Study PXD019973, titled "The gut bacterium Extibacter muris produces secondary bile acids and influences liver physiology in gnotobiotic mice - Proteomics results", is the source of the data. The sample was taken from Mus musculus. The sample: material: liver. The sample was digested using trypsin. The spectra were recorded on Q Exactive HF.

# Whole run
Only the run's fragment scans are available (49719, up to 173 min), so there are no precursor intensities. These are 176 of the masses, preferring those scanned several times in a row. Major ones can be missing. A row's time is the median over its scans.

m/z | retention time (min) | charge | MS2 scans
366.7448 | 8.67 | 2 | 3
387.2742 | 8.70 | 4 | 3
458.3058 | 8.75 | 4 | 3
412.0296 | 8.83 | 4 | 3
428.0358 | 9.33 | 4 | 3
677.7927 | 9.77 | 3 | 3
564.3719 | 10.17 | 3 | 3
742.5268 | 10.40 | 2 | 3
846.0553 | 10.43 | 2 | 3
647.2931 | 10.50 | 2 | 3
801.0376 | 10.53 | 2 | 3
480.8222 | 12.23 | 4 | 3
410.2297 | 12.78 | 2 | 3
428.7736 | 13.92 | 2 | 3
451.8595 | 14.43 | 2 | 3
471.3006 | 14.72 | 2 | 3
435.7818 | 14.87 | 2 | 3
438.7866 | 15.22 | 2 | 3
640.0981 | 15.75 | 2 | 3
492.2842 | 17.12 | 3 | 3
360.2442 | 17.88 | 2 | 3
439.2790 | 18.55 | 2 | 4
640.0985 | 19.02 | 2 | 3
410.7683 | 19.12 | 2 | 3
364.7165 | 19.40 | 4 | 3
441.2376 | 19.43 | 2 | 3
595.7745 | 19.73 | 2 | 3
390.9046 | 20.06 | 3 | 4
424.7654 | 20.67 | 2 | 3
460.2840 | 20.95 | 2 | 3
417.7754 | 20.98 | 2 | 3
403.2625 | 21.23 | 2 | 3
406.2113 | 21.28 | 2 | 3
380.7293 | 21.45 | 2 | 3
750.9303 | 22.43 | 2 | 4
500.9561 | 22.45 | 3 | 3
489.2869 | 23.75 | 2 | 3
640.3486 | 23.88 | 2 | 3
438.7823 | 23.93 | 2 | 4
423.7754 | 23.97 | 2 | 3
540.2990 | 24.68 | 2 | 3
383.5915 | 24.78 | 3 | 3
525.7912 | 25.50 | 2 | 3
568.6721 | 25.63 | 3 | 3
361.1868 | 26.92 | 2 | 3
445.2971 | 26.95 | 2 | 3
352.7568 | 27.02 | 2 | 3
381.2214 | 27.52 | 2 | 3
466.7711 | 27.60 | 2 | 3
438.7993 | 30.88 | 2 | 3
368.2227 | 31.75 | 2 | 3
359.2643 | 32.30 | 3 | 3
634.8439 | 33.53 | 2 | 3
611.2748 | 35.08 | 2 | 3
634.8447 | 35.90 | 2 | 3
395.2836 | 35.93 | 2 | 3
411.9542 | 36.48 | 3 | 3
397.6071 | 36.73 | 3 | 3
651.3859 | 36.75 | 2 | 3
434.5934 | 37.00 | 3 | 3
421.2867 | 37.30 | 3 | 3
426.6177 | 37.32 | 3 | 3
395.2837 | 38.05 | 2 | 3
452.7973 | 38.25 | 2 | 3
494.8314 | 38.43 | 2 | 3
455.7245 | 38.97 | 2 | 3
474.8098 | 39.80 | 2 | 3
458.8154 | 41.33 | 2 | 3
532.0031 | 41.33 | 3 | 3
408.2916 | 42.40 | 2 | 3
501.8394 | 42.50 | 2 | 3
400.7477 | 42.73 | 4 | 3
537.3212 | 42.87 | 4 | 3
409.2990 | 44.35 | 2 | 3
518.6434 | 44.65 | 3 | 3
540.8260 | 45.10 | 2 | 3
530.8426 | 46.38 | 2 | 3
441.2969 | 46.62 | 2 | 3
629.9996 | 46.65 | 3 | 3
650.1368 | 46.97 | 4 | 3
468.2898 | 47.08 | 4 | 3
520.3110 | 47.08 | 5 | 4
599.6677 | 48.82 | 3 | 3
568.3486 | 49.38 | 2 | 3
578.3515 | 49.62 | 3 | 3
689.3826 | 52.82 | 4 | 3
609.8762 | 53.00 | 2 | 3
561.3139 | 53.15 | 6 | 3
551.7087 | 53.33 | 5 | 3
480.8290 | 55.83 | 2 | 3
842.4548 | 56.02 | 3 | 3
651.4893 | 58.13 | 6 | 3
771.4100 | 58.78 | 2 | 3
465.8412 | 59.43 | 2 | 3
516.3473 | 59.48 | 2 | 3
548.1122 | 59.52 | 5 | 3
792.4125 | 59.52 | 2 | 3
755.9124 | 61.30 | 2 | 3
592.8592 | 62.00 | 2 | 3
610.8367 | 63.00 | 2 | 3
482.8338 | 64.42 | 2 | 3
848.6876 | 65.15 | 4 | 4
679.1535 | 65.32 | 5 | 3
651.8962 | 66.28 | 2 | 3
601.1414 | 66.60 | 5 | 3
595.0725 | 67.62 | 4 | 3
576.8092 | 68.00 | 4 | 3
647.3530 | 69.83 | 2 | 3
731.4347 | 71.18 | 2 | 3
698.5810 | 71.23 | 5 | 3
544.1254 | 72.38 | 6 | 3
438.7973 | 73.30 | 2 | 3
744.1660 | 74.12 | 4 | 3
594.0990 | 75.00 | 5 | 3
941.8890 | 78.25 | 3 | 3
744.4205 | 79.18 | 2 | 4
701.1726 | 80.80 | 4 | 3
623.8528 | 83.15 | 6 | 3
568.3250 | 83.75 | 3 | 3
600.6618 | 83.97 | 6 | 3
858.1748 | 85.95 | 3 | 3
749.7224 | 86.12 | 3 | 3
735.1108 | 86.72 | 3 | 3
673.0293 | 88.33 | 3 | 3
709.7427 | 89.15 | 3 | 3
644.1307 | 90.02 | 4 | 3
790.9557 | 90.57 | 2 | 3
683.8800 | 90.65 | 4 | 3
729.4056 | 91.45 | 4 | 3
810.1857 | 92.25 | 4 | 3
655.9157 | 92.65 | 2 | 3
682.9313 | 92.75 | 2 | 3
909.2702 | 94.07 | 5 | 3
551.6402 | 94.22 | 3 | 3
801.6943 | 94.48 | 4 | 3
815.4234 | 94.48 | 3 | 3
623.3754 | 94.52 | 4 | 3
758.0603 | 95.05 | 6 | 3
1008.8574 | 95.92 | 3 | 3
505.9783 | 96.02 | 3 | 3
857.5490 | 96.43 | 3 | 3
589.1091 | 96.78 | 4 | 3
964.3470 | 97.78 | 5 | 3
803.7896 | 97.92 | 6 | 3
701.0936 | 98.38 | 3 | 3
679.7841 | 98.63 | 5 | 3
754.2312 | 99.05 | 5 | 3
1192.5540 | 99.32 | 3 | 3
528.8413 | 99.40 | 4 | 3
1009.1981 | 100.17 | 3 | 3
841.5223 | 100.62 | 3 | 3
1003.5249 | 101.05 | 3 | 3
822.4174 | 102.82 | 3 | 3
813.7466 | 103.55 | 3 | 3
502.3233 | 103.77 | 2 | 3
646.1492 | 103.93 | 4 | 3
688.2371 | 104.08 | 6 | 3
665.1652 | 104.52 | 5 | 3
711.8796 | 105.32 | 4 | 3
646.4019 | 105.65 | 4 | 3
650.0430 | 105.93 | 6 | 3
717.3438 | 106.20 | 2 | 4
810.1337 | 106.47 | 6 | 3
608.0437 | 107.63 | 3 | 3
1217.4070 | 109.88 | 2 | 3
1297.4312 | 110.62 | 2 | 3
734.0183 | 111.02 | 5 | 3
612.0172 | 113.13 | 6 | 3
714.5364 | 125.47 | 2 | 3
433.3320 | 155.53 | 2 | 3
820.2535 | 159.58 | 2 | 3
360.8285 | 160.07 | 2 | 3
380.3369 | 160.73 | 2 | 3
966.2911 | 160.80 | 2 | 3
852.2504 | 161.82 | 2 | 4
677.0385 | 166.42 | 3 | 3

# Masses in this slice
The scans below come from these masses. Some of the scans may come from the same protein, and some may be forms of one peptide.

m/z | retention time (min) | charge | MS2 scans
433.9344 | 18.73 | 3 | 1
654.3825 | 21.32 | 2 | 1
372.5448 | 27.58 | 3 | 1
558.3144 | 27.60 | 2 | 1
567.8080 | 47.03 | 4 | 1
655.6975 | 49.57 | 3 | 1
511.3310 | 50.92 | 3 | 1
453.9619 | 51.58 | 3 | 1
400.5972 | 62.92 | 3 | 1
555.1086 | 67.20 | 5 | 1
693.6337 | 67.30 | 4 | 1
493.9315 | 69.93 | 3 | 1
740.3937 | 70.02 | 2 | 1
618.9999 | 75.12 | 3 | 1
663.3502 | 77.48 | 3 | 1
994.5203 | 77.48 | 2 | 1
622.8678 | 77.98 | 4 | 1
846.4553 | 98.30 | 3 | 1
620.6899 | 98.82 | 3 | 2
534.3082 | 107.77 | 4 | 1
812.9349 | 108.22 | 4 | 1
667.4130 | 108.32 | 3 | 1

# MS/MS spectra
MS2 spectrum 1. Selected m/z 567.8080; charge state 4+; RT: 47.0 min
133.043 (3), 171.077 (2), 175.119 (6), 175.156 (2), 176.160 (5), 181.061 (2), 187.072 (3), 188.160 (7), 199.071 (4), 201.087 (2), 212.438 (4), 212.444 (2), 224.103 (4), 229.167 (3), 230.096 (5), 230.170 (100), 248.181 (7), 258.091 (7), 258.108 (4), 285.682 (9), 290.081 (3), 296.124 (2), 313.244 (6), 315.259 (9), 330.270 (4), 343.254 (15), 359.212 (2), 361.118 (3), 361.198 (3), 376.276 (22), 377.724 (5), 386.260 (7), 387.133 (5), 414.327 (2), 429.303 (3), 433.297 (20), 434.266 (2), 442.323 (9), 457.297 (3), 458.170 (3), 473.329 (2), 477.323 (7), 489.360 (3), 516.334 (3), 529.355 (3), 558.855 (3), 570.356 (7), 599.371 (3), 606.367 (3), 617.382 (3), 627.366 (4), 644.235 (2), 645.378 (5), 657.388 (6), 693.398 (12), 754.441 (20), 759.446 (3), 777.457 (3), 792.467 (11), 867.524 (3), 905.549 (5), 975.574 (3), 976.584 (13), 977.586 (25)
Putative peptide: no reliable match

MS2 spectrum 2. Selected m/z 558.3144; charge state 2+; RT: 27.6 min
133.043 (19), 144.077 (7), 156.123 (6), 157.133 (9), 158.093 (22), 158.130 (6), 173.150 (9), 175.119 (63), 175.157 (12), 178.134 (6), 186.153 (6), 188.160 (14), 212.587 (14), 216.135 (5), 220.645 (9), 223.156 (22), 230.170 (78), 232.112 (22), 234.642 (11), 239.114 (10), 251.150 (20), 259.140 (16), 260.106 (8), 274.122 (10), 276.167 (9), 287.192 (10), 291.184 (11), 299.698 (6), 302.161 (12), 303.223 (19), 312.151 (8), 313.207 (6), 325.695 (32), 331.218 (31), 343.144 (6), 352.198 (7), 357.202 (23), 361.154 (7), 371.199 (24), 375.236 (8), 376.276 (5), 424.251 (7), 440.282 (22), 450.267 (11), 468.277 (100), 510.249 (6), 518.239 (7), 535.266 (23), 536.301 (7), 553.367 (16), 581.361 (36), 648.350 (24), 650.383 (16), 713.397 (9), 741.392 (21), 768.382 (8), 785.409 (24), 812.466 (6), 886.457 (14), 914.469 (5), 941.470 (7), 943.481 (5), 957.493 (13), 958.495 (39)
Putative peptide: [TMT6plex]-THIC[Carbamidomethyl]VTR - confident
From: Long-chain specific acyl-CoA dehydrogenase, mitochondrial (Acadl, P51174)
Peak identities: 175.12 y1; 276.17 y2; 375.24 y3; 535.27 y4; 648.35 y5; 785.41 y6; 331.22 b1; 468.28 b2; 581.36 b3; 741.39 b4; 371.20 b4^2+; 158.09 y1-NH3; 259.14 y2-NH3; 518.24 y4-NH3; 768.38 y6-NH3; 450.27 b2-H2O; 303.22 a1; 440.28 a2; 553.37 a3; 713.40 a4; 223.16 internal-HI-CO; 232.11 internal-C[Carbamidomethyl]V-CO; 251.15 internal-HI; 260.11 internal-C[Carbamidomethyl]V; 274.12 internal-IC[Carbamidomethyl]; 343.14 internal-C[Carbamidomethyl]VT-H2O; 361.15 internal-C[Carbamidomethyl]VT; 510.25 internal-HIC[Carbamidomethyl]V; 133.04 immonium C(cam); 230.17 whole tag

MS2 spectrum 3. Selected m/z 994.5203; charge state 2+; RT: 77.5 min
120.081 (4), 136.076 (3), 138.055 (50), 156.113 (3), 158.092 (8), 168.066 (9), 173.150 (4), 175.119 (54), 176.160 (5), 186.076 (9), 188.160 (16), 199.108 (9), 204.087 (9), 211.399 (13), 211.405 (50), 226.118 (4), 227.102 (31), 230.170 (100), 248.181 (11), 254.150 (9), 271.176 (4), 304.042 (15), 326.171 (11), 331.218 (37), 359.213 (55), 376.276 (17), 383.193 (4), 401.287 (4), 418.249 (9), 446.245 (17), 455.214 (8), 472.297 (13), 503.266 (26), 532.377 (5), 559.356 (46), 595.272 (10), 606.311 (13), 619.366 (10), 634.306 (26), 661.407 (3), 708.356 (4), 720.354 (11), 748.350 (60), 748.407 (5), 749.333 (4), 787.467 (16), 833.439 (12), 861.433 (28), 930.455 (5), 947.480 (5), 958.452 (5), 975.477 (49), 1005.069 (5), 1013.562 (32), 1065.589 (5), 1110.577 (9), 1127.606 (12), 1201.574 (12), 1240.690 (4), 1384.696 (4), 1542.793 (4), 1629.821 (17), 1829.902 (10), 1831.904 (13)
Putative peptide: [TMT6plex]-ESGMNLNPEVEGTLIR - confident
From: Ribosome-recycling factor, mitochondrial (Mrrf, Q9D6S7)
Peak identities: 175.12 y1; 401.29 y3; 559.36 y5; 787.47 y7; 1013.56 y9; 1127.61 y10; 1240.69 y11; 1542.79 y14; 1629.82 y15; 359.21 b1; 446.25 b2; 503.27 b3; 634.31 b4; 748.35 b5; 861.43 b6; 975.48 b7; 1201.57 b9; 158.09 y1-NH3; 271.18 y2-NH3; 1110.58 y10-NH3; 958.45 b7-NH3; 331.22 a1; 418.25 a2; 606.31 a4; 720.35 a5; 833.44 a6; 947.48 a7; 199.11 internal-PE-CO; 227.10 internal-PE; 326.17 internal-PEV; 455.21 internal-PEVE; 230.17 whole tag

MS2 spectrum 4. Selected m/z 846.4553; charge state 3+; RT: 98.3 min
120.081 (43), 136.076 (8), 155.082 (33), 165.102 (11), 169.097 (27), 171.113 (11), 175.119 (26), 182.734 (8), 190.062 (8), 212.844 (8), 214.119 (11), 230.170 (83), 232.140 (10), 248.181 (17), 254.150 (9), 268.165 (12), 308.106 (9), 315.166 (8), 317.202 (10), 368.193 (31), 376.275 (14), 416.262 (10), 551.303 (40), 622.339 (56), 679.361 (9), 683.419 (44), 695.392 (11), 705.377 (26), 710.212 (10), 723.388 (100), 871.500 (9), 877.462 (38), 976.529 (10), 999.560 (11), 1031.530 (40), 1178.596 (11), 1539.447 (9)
Putative peptide: [TMT6plex]-SSFATPGVNVGLFC[Carbamidomethyl]STPAVALGR - confident
From: Enoyl-CoA hydratase domain-containing protein 3, mitochondrial (Echdc3, Q9D7J9)
Peak identities: 175.12 y1; 232.14 y2; 416.26 y4; 683.42 y7; 871.50 y9; 1031.53 y10; 1178.60 y11; 317.20 b1; 551.30 b3; 622.34 b4; 723.39 b5; 877.46 b7; 976.53 b8; 705.38 b5-H2O; 695.39 a5; 155.08 internal-PG; 169.10 internal-PA; 171.11 internal-GL; 214.12 internal-VN; 254.15 internal-PGV; 268.17 internal-PAV; 308.11 internal-FC[Carbamidomethyl]; 368.19 internal-PGVN; 120.08 immonium F; 230.17 whole tag

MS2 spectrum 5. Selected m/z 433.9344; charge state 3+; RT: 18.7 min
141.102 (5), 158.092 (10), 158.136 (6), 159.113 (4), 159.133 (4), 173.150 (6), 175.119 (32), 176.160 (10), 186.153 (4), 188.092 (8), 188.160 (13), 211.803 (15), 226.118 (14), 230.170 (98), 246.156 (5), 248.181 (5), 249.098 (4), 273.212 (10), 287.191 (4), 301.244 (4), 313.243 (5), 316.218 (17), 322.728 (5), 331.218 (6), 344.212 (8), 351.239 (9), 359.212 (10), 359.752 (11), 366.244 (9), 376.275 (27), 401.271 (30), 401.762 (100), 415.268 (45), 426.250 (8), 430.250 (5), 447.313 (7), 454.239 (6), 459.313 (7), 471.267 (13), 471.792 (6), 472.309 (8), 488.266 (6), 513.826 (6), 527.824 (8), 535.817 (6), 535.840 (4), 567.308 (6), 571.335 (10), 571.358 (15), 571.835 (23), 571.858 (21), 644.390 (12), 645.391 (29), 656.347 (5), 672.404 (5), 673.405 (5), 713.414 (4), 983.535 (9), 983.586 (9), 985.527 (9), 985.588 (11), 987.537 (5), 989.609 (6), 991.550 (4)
Putative peptide: [TMT6plex]-GK[TMT6plex]GQPQAR - confident
From: Ribosome-recycling factor, mitochondrial (Mrrf, Q9D6S7)
Peak identities: 175.12 y1; 246.16 y2; 471.27 y4; 656.35 y6; 287.19 b1; 322.73 b2^2+; 351.24 b3^2+; 415.27 b4^2+; 527.82 b6^2+; 158.09 y1-NH3; 454.24 y4-NH3; 230.17 whole tag

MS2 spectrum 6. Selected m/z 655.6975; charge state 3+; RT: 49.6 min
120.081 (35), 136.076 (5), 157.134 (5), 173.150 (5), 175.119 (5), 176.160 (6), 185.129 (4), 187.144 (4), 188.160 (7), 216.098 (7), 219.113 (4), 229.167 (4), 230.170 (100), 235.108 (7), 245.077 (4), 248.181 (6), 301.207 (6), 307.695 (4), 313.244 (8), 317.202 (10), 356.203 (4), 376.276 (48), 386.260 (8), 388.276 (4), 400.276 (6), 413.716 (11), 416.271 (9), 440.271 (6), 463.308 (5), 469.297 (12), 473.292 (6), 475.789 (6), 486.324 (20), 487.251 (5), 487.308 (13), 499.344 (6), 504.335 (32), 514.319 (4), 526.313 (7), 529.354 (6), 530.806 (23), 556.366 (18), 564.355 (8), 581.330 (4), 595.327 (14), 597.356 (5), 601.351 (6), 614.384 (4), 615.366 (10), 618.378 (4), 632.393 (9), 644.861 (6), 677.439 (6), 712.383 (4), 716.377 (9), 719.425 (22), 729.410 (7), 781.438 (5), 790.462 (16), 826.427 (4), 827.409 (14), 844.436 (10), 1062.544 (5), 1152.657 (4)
Putative peptide: QK[TMT6plex]QDDFALASQQK[TMT6plex] - confident
From: 3-ketoacyl-CoA thiolase A, peroxisomal (Acaa1a, Q921H8)
Peak identities: 376.28 y1; 504.34 y2; 632.39 y3; 719.43 y4; 790.46 y5; 486.32 b2; 614.38 b3; 307.70 b3^2+; 729.41 b4; 844.44 b5; 1062.54 b7; 487.31 y2-NH3; 615.37 y3-NH3; 469.30 b2-NH3; 597.36 b3-NH3; 712.38 b4-NH3; 356.20 b4-H2O^2+; 826.43 b5-H2O; 827.41 b5-NH3; 413.72 b5-H2O^2+; 487.25 b6-H2O^2+; 157.13 internal-AL-CO; 185.13 internal-AL; 216.10 internal-SQ; 219.11 internal-FA; 601.35 internal-K[TMT6plex]QD; 716.38 internal-K[TMT6plex]QDD; 120.08 immonium F; 230.17 whole tag

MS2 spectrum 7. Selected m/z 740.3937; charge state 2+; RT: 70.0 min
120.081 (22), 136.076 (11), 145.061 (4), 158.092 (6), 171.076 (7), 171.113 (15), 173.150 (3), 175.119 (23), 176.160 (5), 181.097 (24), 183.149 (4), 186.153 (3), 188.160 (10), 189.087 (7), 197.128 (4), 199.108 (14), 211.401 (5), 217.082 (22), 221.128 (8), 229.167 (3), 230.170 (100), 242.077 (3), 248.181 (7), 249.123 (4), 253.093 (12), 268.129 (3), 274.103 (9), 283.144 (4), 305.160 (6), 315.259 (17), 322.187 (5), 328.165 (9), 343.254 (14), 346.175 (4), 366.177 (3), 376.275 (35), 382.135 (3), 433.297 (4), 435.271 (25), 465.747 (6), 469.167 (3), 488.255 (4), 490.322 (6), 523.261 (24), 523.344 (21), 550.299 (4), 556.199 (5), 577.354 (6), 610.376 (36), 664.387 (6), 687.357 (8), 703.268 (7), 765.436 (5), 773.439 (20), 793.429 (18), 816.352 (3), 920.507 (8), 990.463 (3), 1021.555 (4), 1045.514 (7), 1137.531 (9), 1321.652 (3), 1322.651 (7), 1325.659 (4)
Putative peptide: [TMT6plex]-IFSSEHDIFR - confident
From: Long-chain specific acyl-CoA dehydrogenase, mitochondrial (Acadl, P51174)
Peak identities: 175.12 y1; 322.19 y2; 435.27 y3; 550.30 y4; 687.36 y5; 990.46 y8; 1137.53 y9; 343.25 b1; 490.32 b2; 577.35 b3; 664.39 b4; 793.43 b5; 465.75 b6^2+; 1045.51 b7; 523.26 b7^2+; 158.09 y1-NH3; 305.16 y2-NH3; 315.26 a1; 765.44 a5; 366.18 internal-HDI; 382.14 internal-EHD; 469.17 internal-SEHD; 120.08 immonium F; 230.17 whole tag

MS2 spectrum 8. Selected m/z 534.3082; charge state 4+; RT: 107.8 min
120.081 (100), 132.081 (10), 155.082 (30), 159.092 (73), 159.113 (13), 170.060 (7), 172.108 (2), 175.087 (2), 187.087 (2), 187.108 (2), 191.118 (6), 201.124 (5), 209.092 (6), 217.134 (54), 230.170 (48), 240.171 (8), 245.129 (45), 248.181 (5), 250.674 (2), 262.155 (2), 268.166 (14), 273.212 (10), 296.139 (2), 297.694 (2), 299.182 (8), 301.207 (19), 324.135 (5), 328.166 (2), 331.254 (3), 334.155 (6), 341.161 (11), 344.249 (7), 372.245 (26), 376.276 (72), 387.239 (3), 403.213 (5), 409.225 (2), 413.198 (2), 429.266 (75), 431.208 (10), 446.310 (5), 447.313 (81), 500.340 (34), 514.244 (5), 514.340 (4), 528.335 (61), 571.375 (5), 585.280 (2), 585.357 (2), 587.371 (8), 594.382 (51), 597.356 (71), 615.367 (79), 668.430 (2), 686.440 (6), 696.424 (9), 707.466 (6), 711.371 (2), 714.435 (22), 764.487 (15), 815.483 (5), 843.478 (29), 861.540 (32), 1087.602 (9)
Putative peptide: [TMT6plex]-AAGVSVEPFWPGLFAK[TMT6plex] - confident
From: Large ribosomal subunit protein P1 (Rplp1, P47955)
Peak identities: 376.28 y1; 447.31 y2; 594.38 y3; 297.69 y3^2+; 707.47 y4; 764.49 y5; 861.54 y6; 301.21 b1; 372.25 b2; 429.27 b3; 528.34 b4; 615.37 b5; 714.44 b6; 843.48 b7; 1087.60 b9; 597.36 b5-H2O; 696.42 b6-H2O; 273.21 a1; 344.25 a2; 500.34 a4; 587.37 a5; 686.44 a6; 815.48 a7; 155.08 internal-PG; 159.11 internal-VS-CO; 187.11 internal-VS; 217.13 internal-PF-CO; 245.13 internal-PF; 268.17 internal-PGL; 334.16 internal-FW; 341.16 internal-WPG; 431.21 internal-PFW; 585.28 internal-PFWPG; 120.08 immonium F; 159.09 immonium W; 230.17 whole tag

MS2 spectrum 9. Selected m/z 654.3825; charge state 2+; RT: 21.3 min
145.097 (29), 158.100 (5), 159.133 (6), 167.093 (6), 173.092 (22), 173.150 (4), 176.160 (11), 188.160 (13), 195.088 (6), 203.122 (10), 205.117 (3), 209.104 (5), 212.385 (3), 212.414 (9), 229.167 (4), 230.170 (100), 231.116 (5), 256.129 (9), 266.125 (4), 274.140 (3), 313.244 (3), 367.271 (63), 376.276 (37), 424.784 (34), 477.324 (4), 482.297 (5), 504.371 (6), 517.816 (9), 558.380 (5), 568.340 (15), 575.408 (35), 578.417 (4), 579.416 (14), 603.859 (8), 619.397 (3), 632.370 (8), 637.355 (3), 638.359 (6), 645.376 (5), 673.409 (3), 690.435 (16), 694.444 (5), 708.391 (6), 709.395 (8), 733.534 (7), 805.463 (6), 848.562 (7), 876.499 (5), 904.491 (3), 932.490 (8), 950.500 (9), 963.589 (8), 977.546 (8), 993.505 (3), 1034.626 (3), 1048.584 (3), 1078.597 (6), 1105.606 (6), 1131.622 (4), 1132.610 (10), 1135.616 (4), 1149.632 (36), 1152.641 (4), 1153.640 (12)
Putative peptide: TATADDK[TMT6plex]K[TMT6plex] - confident
From: Transcription factor BTF3 (Btf3, Q64152) (or a close relative)
Peak identities: 376.28 y1; 733.53 y2; 848.56 y3; 963.59 y4; 482.30 y4^2+; 1034.63 y5; 517.82 y5^2+; 568.34 y6^2+; 603.86 y7^2+; 173.09 b2; 274.14 b3; 932.49 b7; 256.13 b3-H2O; 145.10 a2; 904.49 a7; 645.38 parent-H2O^2+; 230.17 whole tag

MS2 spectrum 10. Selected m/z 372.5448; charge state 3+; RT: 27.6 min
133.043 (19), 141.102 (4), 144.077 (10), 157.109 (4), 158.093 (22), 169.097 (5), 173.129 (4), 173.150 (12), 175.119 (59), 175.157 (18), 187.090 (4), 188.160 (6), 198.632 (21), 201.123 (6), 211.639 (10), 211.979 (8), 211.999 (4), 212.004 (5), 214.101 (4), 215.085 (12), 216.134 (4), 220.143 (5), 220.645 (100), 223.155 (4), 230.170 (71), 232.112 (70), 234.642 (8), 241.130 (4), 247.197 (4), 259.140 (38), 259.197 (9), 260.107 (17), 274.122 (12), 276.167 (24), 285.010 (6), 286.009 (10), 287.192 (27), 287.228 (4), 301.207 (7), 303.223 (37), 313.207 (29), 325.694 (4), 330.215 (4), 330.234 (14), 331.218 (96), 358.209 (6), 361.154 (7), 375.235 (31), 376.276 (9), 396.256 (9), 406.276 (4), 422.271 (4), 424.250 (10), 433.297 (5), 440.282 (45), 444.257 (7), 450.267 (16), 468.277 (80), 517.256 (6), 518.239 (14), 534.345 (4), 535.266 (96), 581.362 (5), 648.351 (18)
The same neutral mass as scan 2, in a different charge state and at about the same time. Recurring here: that scan's b1, b2, b3, y1, y2, y3, y4 and y5.
Putative peptide: [TMT6plex]-THIC[Carbamidomethyl]VTR - confident
From: Long-chain specific acyl-CoA dehydrogenase, mitochondrial (Acadl, P51174)
Peak identities: 175.12 y1; 276.17 y2; 375.24 y3; 535.27 y4; 648.35 y5; 331.22 b1; 468.28 b2; 234.64 b2^2+; 581.36 b3; 157.11 y1-H2O; 158.09 y1-NH3; 259.14 y2-NH3; 358.21 y3-NH3; 517.26 y4-H2O; 518.24 y4-NH3; 450.27 b2-H2O; 303.22 a1; 440.28 a2; 173.13 internal-VT-CO; 201.12 internal-VT; 232.11 internal-C[Carbamidomethyl]V-CO; 260.11 internal-C[Carbamidomethyl]V; 274.12 internal-IC[Carbamidomethyl]; 361.15 internal-C[Carbamidomethyl]VT; 133.04 immonium C(cam); 230.17 whole tag

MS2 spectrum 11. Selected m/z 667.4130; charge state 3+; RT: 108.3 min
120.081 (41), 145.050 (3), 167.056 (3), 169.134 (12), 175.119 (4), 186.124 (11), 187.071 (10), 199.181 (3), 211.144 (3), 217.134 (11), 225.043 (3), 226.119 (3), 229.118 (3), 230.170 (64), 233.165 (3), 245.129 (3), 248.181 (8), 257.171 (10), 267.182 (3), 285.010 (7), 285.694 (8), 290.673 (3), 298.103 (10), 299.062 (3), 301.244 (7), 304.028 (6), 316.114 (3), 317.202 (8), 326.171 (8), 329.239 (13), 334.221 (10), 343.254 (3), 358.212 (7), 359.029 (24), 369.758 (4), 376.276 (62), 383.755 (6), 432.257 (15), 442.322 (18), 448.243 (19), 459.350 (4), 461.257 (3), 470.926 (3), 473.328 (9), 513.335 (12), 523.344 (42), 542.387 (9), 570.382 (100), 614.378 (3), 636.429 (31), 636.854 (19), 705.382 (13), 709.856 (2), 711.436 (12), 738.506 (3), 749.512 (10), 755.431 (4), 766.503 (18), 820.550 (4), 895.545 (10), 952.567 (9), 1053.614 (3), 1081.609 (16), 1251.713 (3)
Putative peptide: [TMT6plex]-VLQPVEGEVAILFK[TMT6plex] - confident
From: CD166 antigen (Alcam, Q61490)
Peak identities: 376.28 y1; 523.34 y2; 636.43 y3; 749.51 y4; 820.55 y5; 329.24 b1; 442.32 b2; 570.38 b3; 766.50 b5; 895.55 b6; 952.57 b7; 1081.61 b8; 1251.71 b10; 301.24 a1; 542.39 a3; 738.51 a5; 1053.61 a8; 187.07 internal-EG; 226.12 internal-QP; 229.12 internal-VE; 298.10 internal-EGE-H2O; 316.11 internal-EGE; 326.17 internal-PVE; 120.08 immonium F; 230.17 whole tag

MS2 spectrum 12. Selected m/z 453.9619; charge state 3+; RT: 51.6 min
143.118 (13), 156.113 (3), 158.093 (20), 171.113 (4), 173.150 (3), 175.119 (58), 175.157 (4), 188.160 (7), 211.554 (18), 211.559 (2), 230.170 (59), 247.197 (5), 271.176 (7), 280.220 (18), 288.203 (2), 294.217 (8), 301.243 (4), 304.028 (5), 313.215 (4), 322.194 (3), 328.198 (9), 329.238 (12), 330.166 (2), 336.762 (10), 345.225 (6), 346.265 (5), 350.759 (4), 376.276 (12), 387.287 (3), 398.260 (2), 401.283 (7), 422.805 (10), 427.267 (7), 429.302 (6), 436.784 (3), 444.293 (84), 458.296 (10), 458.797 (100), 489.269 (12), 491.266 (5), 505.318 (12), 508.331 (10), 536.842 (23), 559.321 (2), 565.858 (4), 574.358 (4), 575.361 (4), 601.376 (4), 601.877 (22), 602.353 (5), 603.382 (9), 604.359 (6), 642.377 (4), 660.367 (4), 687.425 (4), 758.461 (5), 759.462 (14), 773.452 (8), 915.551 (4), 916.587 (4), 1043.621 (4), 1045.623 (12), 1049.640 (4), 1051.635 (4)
Putative peptide: [TMT6plex]-K[TMT6plex]LTDVGIR - confident
From: Long-chain specific acyl-CoA dehydrogenase, mitochondrial (Acadl, P51174)
Peak identities: 175.12 y1; 288.20 y2; 345.23 y3; 444.29 y4; 559.32 y5; 660.37 y6; 773.45 y7; 294.22 b1^2+; 350.76 b2^2+; 401.28 b3^2+; 916.59 b4; 458.80 b4^2+; 508.33 b5^2+; 536.84 b6^2+; 158.09 y1-NH3; 271.18 y2-NH3; 328.20 y3-NH3; 427.27 y4-NH3; 143.12 internal-GI-CO; 171.11 internal-GI; 330.17 internal-LTD; 230.17 whole tag

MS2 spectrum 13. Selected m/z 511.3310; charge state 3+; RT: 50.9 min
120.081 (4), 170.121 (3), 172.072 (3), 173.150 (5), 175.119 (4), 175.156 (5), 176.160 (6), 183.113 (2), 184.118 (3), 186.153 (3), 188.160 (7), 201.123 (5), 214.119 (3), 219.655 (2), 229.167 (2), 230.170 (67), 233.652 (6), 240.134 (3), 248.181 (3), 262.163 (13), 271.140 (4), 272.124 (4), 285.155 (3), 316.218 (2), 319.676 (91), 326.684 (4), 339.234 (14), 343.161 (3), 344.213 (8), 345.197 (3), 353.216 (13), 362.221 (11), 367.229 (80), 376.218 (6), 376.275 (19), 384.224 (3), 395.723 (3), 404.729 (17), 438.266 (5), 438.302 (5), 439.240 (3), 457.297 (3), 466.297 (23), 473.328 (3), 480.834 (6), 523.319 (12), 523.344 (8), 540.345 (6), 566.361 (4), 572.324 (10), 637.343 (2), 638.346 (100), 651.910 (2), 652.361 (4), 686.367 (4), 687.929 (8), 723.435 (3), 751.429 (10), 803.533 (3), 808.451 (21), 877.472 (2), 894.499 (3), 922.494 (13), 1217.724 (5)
Putative peptide: [TMT6plex]-NDLNLK[TMT6plex]K[TMT6plex] - probable
From: Desmoplakin (Dsp, E9Q557)
Peak identities: 376.28 y1; 480.83 y4^2+; 344.21 b1; 572.32 b3; 686.37 b4; 316.22 a1; 230.17 whole tag

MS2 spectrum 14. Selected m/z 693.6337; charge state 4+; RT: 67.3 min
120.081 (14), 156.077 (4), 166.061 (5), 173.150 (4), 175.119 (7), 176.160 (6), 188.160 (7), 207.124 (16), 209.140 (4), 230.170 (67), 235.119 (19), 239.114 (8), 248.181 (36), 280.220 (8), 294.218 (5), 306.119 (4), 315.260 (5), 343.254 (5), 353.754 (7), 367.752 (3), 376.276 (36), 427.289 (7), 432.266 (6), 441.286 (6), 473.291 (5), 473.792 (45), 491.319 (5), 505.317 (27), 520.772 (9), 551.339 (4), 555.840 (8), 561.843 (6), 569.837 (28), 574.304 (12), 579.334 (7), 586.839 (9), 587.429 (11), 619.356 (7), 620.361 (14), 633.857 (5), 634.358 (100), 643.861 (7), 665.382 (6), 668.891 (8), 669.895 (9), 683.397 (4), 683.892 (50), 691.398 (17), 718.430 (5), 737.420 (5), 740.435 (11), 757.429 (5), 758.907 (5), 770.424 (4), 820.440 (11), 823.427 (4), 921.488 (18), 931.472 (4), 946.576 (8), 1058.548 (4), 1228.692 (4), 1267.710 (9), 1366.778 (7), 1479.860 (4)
Putative peptide: [TMT6plex]-K[TMT6plex]FFQEEVIPHHTEWEK[TMT6plex] - confident
From: Long-chain specific acyl-CoA dehydrogenase, mitochondrial (Acadl, P51174)
Peak identities: 376.28 y1; 505.32 y2; 691.40 y3; 820.44 y4; 921.49 y5; 1058.55 y6; 587.43 b1; 294.22 b1^2+; 367.75 b2^2+; 441.29 b3^2+; 569.84 b5^2+; 1267.71 b6; 634.36 b6^2+; 1366.78 b7; 683.89 b7^2+; 1479.86 b8; 740.44 b8^2+; 520.77 y6-H2O^2+; 207.12 internal-PH-CO; 235.12 internal-PH; 239.11 internal-HT; 120.08 immonium F; 230.17 whole tag

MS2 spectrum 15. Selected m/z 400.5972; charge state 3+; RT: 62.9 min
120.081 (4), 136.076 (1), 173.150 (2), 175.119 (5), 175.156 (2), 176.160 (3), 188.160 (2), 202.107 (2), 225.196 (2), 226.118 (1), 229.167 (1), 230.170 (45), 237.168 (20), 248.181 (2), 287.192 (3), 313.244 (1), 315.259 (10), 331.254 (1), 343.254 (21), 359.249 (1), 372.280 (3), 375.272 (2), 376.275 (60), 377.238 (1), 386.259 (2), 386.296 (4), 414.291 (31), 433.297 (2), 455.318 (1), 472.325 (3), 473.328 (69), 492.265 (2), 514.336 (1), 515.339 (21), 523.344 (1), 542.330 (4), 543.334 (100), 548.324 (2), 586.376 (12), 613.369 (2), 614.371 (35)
Putative peptide: [TMT6plex]-LAEALPK[TMT6plex] - confident
From: Transcription factor BTF3 (Btf3, Q64152)
Peak identities: 376.28 y1; 473.33 y2; 237.17 y2^2+; 343.25 b1; 414.29 b2; 543.33 b3; 614.37 b4; 359.25 y1-NH3; 455.32 y2-H2O; 315.26 a1; 386.30 a2; 515.34 a3; 586.38 a4; 230.17 whole tag

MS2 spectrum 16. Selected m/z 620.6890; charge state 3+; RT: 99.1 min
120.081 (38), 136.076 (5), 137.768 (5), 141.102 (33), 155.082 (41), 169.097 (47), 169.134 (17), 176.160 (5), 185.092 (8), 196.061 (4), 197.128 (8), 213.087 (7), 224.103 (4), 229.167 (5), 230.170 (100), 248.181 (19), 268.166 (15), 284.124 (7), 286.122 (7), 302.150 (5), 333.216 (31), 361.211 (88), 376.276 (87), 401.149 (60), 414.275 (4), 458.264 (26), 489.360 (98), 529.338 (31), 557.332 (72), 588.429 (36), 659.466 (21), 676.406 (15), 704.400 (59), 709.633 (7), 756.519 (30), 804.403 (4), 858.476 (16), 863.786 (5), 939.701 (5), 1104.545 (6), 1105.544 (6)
Putative peptide: [TMT6plex]-MPVFPGMDPAVLK[TMT6plex] - confident
From: Uncharacterized protein KIAA1671 (Kiaa1671, Q8BRV5)
Peak identities: 376.28 y1; 489.36 y2; 588.43 y3; 659.47 y4; 756.52 y5; 361.21 b1; 458.26 b2; 557.33 b3; 704.40 b4; 858.48 b6; 1104.55 b8; 333.22 a1; 529.34 a3; 676.41 a4; 141.10 internal-PA-CO; 155.08 internal-PG; 169.10 internal-PA; 169.13 internal-PV-CO; 185.09 internal-DP-CO; 197.13 internal-PV; 213.09 internal-DP; 268.17 internal-PAV; 284.12 internal-DPA; 286.12 internal-PGM; 302.15 internal-FPG; 401.15 internal-PGMD; 120.08 immonium F; 230.17 whole tag; 1105.54 b8 isotope

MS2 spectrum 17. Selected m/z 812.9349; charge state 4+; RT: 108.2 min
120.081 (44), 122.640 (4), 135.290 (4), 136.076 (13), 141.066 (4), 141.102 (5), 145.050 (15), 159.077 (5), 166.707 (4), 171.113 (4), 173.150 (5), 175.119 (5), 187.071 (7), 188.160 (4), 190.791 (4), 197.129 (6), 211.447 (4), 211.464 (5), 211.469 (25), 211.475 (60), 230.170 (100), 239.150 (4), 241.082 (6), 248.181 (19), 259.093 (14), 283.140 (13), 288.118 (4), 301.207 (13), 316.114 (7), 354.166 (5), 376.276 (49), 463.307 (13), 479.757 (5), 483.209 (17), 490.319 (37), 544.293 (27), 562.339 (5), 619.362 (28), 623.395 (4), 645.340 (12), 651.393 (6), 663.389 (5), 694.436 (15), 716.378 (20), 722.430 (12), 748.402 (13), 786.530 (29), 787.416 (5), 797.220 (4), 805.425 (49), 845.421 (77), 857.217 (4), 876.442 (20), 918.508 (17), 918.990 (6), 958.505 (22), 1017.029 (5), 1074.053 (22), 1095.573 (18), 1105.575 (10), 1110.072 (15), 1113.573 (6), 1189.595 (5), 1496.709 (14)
Putative peptide: [TMT6plex]-AQDTAELFFEDVRLPANALLGEENK[TMT6plex] - confident
From: Long-chain specific acyl-CoA dehydrogenase, mitochondrial (Acadl, P51174)
Peak identities: 376.28 y1; 490.32 y2; 619.36 y3; 748.40 y4; 805.43 y5; 918.51 y6; 301.21 b1; 544.29 b3; 645.34 b4; 716.38 b5; 845.42 b6; 958.51 b7; 1105.58 b8; 1496.71 b11; 876.44 b13^2+; 1017.03 b16^2+; 1074.05 b17^2+; 787.42 y5-H2O; 159.08 internal-GE-CO; 171.11 internal-LG; 187.07 internal-GE; 241.08 internal-EE-H2O; 259.09 internal-EE; 283.14 internal-PAN; 288.12 internal-DTA; 316.11 internal-GEE; 120.08 immonium F; 230.17 whole tag

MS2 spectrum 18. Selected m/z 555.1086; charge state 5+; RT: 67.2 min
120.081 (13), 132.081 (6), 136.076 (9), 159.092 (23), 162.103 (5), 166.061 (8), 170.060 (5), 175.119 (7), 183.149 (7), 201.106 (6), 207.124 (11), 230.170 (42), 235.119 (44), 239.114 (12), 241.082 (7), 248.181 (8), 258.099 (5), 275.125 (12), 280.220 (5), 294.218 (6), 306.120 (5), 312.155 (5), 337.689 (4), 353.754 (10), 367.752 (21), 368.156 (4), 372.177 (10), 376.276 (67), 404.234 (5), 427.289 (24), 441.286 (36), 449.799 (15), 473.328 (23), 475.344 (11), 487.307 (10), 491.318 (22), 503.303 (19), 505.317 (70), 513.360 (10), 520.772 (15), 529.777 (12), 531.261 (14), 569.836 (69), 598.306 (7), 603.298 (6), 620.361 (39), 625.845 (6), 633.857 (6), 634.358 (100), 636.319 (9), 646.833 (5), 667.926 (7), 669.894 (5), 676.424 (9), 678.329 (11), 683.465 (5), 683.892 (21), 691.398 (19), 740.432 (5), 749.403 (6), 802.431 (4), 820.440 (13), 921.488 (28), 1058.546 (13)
The same neutral mass as scan 14, at another charge and at about the same time. Shared peaks include scan 14's b7^2+, b8^2+, y1, y2, y3, y4, y5 and y6.
Putative peptide: [TMT6plex]-K[TMT6plex]FFQEEVIPHHTEWEK[TMT6plex] - confident
From: Long-chain specific acyl-CoA dehydrogenase, mitochondrial (Acadl, P51174)
Peak identities: 376.28 y1; 505.32 y2; 691.40 y3; 820.44 y4; 921.49 y5; 1058.55 y6; 529.78 y6^2+; 598.31 y7^2+; 646.83 y8^2+; 294.22 b1^2+; 367.75 b2^2+; 441.29 b3^2+; 569.84 b5^2+; 634.36 b6^2+; 683.89 b7^2+; 740.43 b8^2+; 487.31 y2-H2O; 337.69 y3-NH3^2+; 802.43 y4-H2O; 520.77 y6-H2O^2+; 625.85 b6-NH3^2+; 207.12 internal-PH-CO; 235.12 internal-PH; 239.11 internal-HT; 275.13 internal-HH; 368.16 internal-HTE; 372.18 internal-PHH; 120.08 immonium F; 159.09 immonium W; 230.17 whole tag

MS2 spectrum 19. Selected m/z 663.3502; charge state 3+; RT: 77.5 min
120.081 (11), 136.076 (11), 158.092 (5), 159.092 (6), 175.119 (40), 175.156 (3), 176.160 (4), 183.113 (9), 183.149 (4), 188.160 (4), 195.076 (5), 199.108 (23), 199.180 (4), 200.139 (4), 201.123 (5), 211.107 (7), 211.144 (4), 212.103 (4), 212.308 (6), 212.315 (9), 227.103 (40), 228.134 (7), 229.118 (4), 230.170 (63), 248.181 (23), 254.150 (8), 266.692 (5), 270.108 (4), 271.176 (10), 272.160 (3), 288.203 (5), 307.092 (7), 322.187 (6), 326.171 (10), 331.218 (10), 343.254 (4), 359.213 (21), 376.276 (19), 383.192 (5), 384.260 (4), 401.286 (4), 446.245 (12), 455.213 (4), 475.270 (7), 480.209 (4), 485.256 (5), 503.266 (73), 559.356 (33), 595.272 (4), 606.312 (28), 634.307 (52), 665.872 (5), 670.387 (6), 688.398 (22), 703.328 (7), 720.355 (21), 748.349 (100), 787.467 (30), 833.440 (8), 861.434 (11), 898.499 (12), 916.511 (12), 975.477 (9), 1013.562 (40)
Same neutral mass as scan 3, at another charge and at about the same time. Recurring here: that scan's b5, b6, b7, y1, y3, y5, y7 and y9.
Putative peptide: [TMT6plex]-ESGMNLNPEVEGTLIR - confident
From: Ribosome-recycling factor, mitochondrial (Mrrf, Q9D6S7)
Peak identities: 175.12 y1; 288.20 y2; 401.29 y3; 559.36 y5; 688.40 y6; 787.47 y7; 916.51 y8; 1013.56 y9; 359.21 b1; 446.25 b2; 503.27 b3; 634.31 b4; 748.35 b5; 861.43 b6; 975.48 b7; 158.09 y1-NH3; 271.18 y2-NH3; 384.26 y3-NH3; 670.39 y6-H2O; 898.50 y8-H2O; 485.26 b3-H2O; 331.22 a1; 475.27 a3; 606.31 a4; 720.36 a5; 833.44 a6; 199.11 internal-PE-CO; 200.14 internal-NL-CO; 201.12 internal-EV-CO; 211.11 internal-EV-H2O; 212.10 internal-NP; 227.10 internal-PE; 228.13 internal-NL; 229.12 internal-EV; 254.15 internal-GTL-H2O; 272.16 internal-GTL; 326.17 internal-PEV; 455.21 internal-PEVE; 230.17 whole tag

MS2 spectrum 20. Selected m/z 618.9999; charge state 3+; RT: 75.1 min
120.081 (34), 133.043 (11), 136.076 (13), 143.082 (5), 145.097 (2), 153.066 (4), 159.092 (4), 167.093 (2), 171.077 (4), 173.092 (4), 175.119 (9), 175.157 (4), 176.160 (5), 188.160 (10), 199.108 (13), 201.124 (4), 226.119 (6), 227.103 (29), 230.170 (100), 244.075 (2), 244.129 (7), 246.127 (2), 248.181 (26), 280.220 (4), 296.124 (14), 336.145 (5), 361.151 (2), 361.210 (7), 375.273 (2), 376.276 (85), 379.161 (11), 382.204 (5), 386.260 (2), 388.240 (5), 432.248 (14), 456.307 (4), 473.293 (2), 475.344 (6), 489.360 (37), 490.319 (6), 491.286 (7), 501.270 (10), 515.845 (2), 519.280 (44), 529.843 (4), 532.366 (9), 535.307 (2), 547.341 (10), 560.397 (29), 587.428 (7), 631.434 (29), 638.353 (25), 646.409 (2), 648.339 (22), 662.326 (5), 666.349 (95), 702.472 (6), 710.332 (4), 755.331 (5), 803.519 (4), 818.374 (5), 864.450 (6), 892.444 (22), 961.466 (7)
Putative peptide: [TMT6plex]-MASFPEC[Carbamidomethyl]TAAAIK[TMT6plex] - confident
From: Ribosome-recycling factor, mitochondrial (Mrrf, Q9D6S7)
Peak identities: 376.28 y1; 489.36 y2; 560.40 y3; 631.43 y4; 702.47 y5; 803.52 y6; 361.21 b1; 432.25 b2; 519.28 b3; 666.35 b4; 892.44 b6; 501.27 b3-H2O; 648.34 b4-H2O; 491.29 a3; 638.35 a4; 864.45 a6; 143.08 internal-AA; 145.10 internal-TA-CO; 173.09 internal-TA; 199.11 internal-PE-CO; 226.12 internal-TAA-H2O; 227.10 internal-PE; 244.13 internal-TAA; 120.08 immonium F; 133.04 immonium C(cam); 230.17 whole tag

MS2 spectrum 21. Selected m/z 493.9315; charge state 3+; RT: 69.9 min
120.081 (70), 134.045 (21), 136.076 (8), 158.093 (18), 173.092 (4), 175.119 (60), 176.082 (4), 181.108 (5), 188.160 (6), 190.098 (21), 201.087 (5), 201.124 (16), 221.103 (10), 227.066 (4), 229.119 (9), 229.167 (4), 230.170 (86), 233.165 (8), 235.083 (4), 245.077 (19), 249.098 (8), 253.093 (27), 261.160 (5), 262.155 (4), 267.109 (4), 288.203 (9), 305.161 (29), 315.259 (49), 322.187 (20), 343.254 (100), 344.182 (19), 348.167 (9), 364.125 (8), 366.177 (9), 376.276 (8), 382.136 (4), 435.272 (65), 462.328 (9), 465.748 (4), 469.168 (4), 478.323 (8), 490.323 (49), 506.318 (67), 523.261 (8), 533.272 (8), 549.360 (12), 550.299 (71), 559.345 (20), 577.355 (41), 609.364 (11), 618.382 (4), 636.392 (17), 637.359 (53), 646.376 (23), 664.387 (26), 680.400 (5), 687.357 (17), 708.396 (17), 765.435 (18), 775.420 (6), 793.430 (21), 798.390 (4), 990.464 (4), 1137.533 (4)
The same neutral mass as scan 7, at another charge and at about the same time. The peaks in common include that scan's b7^2+, y1, y2, y3, y4, y5, y8 and y9.
Putative peptide: [TMT6plex]-IFSSEHDIFR - confident
From: Long-chain specific acyl-CoA dehydrogenase, mitochondrial (Acadl, P51174)
Peak identities: 175.12 y1; 322.19 y2; 435.27 y3; 550.30 y4; 687.36 y5; 344.18 y5^2+; 990.46 y8; 1137.53 y9; 343.25 b1; 490.32 b2; 577.36 b3; 664.39 b4; 793.43 b5; 465.75 b6^2+; 523.26 b7^2+; 158.09 y1-NH3; 305.16 y2-NH3; 533.27 y4-NH3; 798.39 y6-H2O; 559.35 b3-H2O; 646.38 b4-H2O; 775.42 b5-H2O; 315.26 a1; 462.33 a2; 549.36 a3; 636.39 a4; 765.44 a5; 201.12 internal-DI-CO; 229.12 internal-DI; 233.17 internal-IF-CO; 249.10 internal-EH-H2O; 253.09 internal-HD; 261.16 internal-IF; 267.11 internal-EH; 364.13 internal-EHD-H2O; 366.18 internal-HDI; 382.14 internal-EHD; 469.17 internal-SEHD; 120.08 immonium F; 230.17 whole tag

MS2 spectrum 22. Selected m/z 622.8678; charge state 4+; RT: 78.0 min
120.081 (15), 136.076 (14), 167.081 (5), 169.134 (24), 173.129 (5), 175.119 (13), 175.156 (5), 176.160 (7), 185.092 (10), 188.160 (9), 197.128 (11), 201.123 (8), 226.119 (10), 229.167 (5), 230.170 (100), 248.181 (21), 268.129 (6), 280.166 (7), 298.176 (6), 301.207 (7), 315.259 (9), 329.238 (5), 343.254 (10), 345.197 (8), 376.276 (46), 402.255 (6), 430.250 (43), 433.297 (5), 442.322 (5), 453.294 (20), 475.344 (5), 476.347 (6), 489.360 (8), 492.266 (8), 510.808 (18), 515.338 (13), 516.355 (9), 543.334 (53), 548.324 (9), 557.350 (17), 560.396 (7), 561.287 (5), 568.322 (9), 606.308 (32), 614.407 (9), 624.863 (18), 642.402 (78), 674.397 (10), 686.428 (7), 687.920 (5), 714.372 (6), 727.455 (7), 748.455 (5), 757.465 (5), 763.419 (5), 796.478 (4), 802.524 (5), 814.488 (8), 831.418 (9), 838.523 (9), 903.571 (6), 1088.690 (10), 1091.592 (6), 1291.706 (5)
Putative peptide: [TMT6plex]-AEIVPVTTTVLDDK[TMT6plex]GDK[TMT6plex] - confident
From: 3-ketoacyl-CoA thiolase A, peroxisomal (Acaa1a, Q921H8)
Peak identities: 376.28 y1; 548.32 y3; 453.29 y4^2+; 510.81 y5^2+; 568.32 y6^2+; 624.86 y7^2+; 674.40 y8^2+; 301.21 b1; 430.25 b2; 543.33 b3; 642.40 b4; 838.52 b6; 402.26 a2; 515.34 a3; 614.41 a4; 280.17 internal-PVT-H2O; 298.18 internal-PVT; 230.17 whole tag

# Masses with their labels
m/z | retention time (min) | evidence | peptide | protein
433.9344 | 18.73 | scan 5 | [TMT6plex]-GK[TMT6plex]GQPQAR | Mrrf
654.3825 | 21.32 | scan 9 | TATADDK[TMT6plex]K[TMT6plex] | Btf3 (or a close relative)
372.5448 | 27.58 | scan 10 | [TMT6plex]-THIC[Carbamidomethyl]VTR | Acadl
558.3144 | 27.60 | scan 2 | [TMT6plex]-THIC[Carbamidomethyl]VTR | Acadl
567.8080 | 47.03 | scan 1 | unknown | -
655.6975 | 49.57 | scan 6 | QK[TMT6plex]QDDFALASQQK[TMT6plex] | Acaa1a
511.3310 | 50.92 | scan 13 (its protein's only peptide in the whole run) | [TMT6plex]-NDLNLK[TMT6plex]K[TMT6plex] | Dsp (rests on one peptide)
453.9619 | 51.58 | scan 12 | [TMT6plex]-K[TMT6plex]LTDVGIR | Acadl
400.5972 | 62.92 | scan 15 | [TMT6plex]-LAEALPK[TMT6plex] | Btf3
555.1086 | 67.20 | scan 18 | [TMT6plex]-K[TMT6plex]FFQEEVIPHHTEWEK[TMT6plex] | Acadl
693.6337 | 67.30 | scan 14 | [TMT6plex]-K[TMT6plex]FFQEEVIPHHTEWEK[TMT6plex] | Acadl
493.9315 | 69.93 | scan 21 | [TMT6plex]-IFSSEHDIFR | Acadl
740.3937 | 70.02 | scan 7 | [TMT6plex]-IFSSEHDIFR | Acadl
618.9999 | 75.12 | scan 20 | [TMT6plex]-MASFPEC[Carbamidomethyl]TAAAIK[TMT6plex] | Mrrf
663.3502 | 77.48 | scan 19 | [TMT6plex]-ESGMNLNPEVEGTLIR | Mrrf
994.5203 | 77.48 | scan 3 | [TMT6plex]-ESGMNLNPEVEGTLIR | Mrrf
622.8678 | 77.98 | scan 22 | [TMT6plex]-AEIVPVTTTVLDDK[TMT6plex]GDK[TMT6plex] | Acaa1a
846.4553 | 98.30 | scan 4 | [TMT6plex]-SSFATPGVNVGLFC[Carbamidomethyl]STPAVALGR | Echdc3
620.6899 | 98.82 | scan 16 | [TMT6plex]-MPVFPGMDPAVLK[TMT6plex] | Kiaa1671
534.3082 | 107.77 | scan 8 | [TMT6plex]-AAGVSVEPFWPGLFAK[TMT6plex] | Rplp1
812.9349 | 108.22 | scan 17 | [TMT6plex]-AQDTAELFFEDVRLPANALLGEENK[TMT6plex] | Acadl
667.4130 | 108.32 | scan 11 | [TMT6plex]-VLQPVEGEVAILFK[TMT6plex] | Alcam

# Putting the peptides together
- Scans 2, 7, 10, 12, 14, 17, 18 and 21: 5 peptides of Long-chain specific acyl-CoA dehydrogenase, mitochondrial (Acadl, P51174). These scans cover residues 43-50, 52-61, 66-81, 255-279 and 339-345 of its 430 residues.
- Scans 3, 5, 19 and 20: 3 peptides of Ribosome-recycling factor, mitochondrial (Mrrf, Q9D6S7). These scans cover residues 64-71, 148-160 and 164-179 of its 262 residues.
- Scans 6 and 22: 2 peptides of 3-ketoacyl-CoA thiolase A, peroxisomal (Acaa1a, Q921H8). These scans cover residues 197-209 and 221-237 of its 424 residues.
- Scans 9 and 15: 2 peptides of Transcription factor BTF3 (Btf3, Q64152). These scans cover residues 78-85 and 163-169 of its 204 residues. 1 of the peptides could also come from a close relative.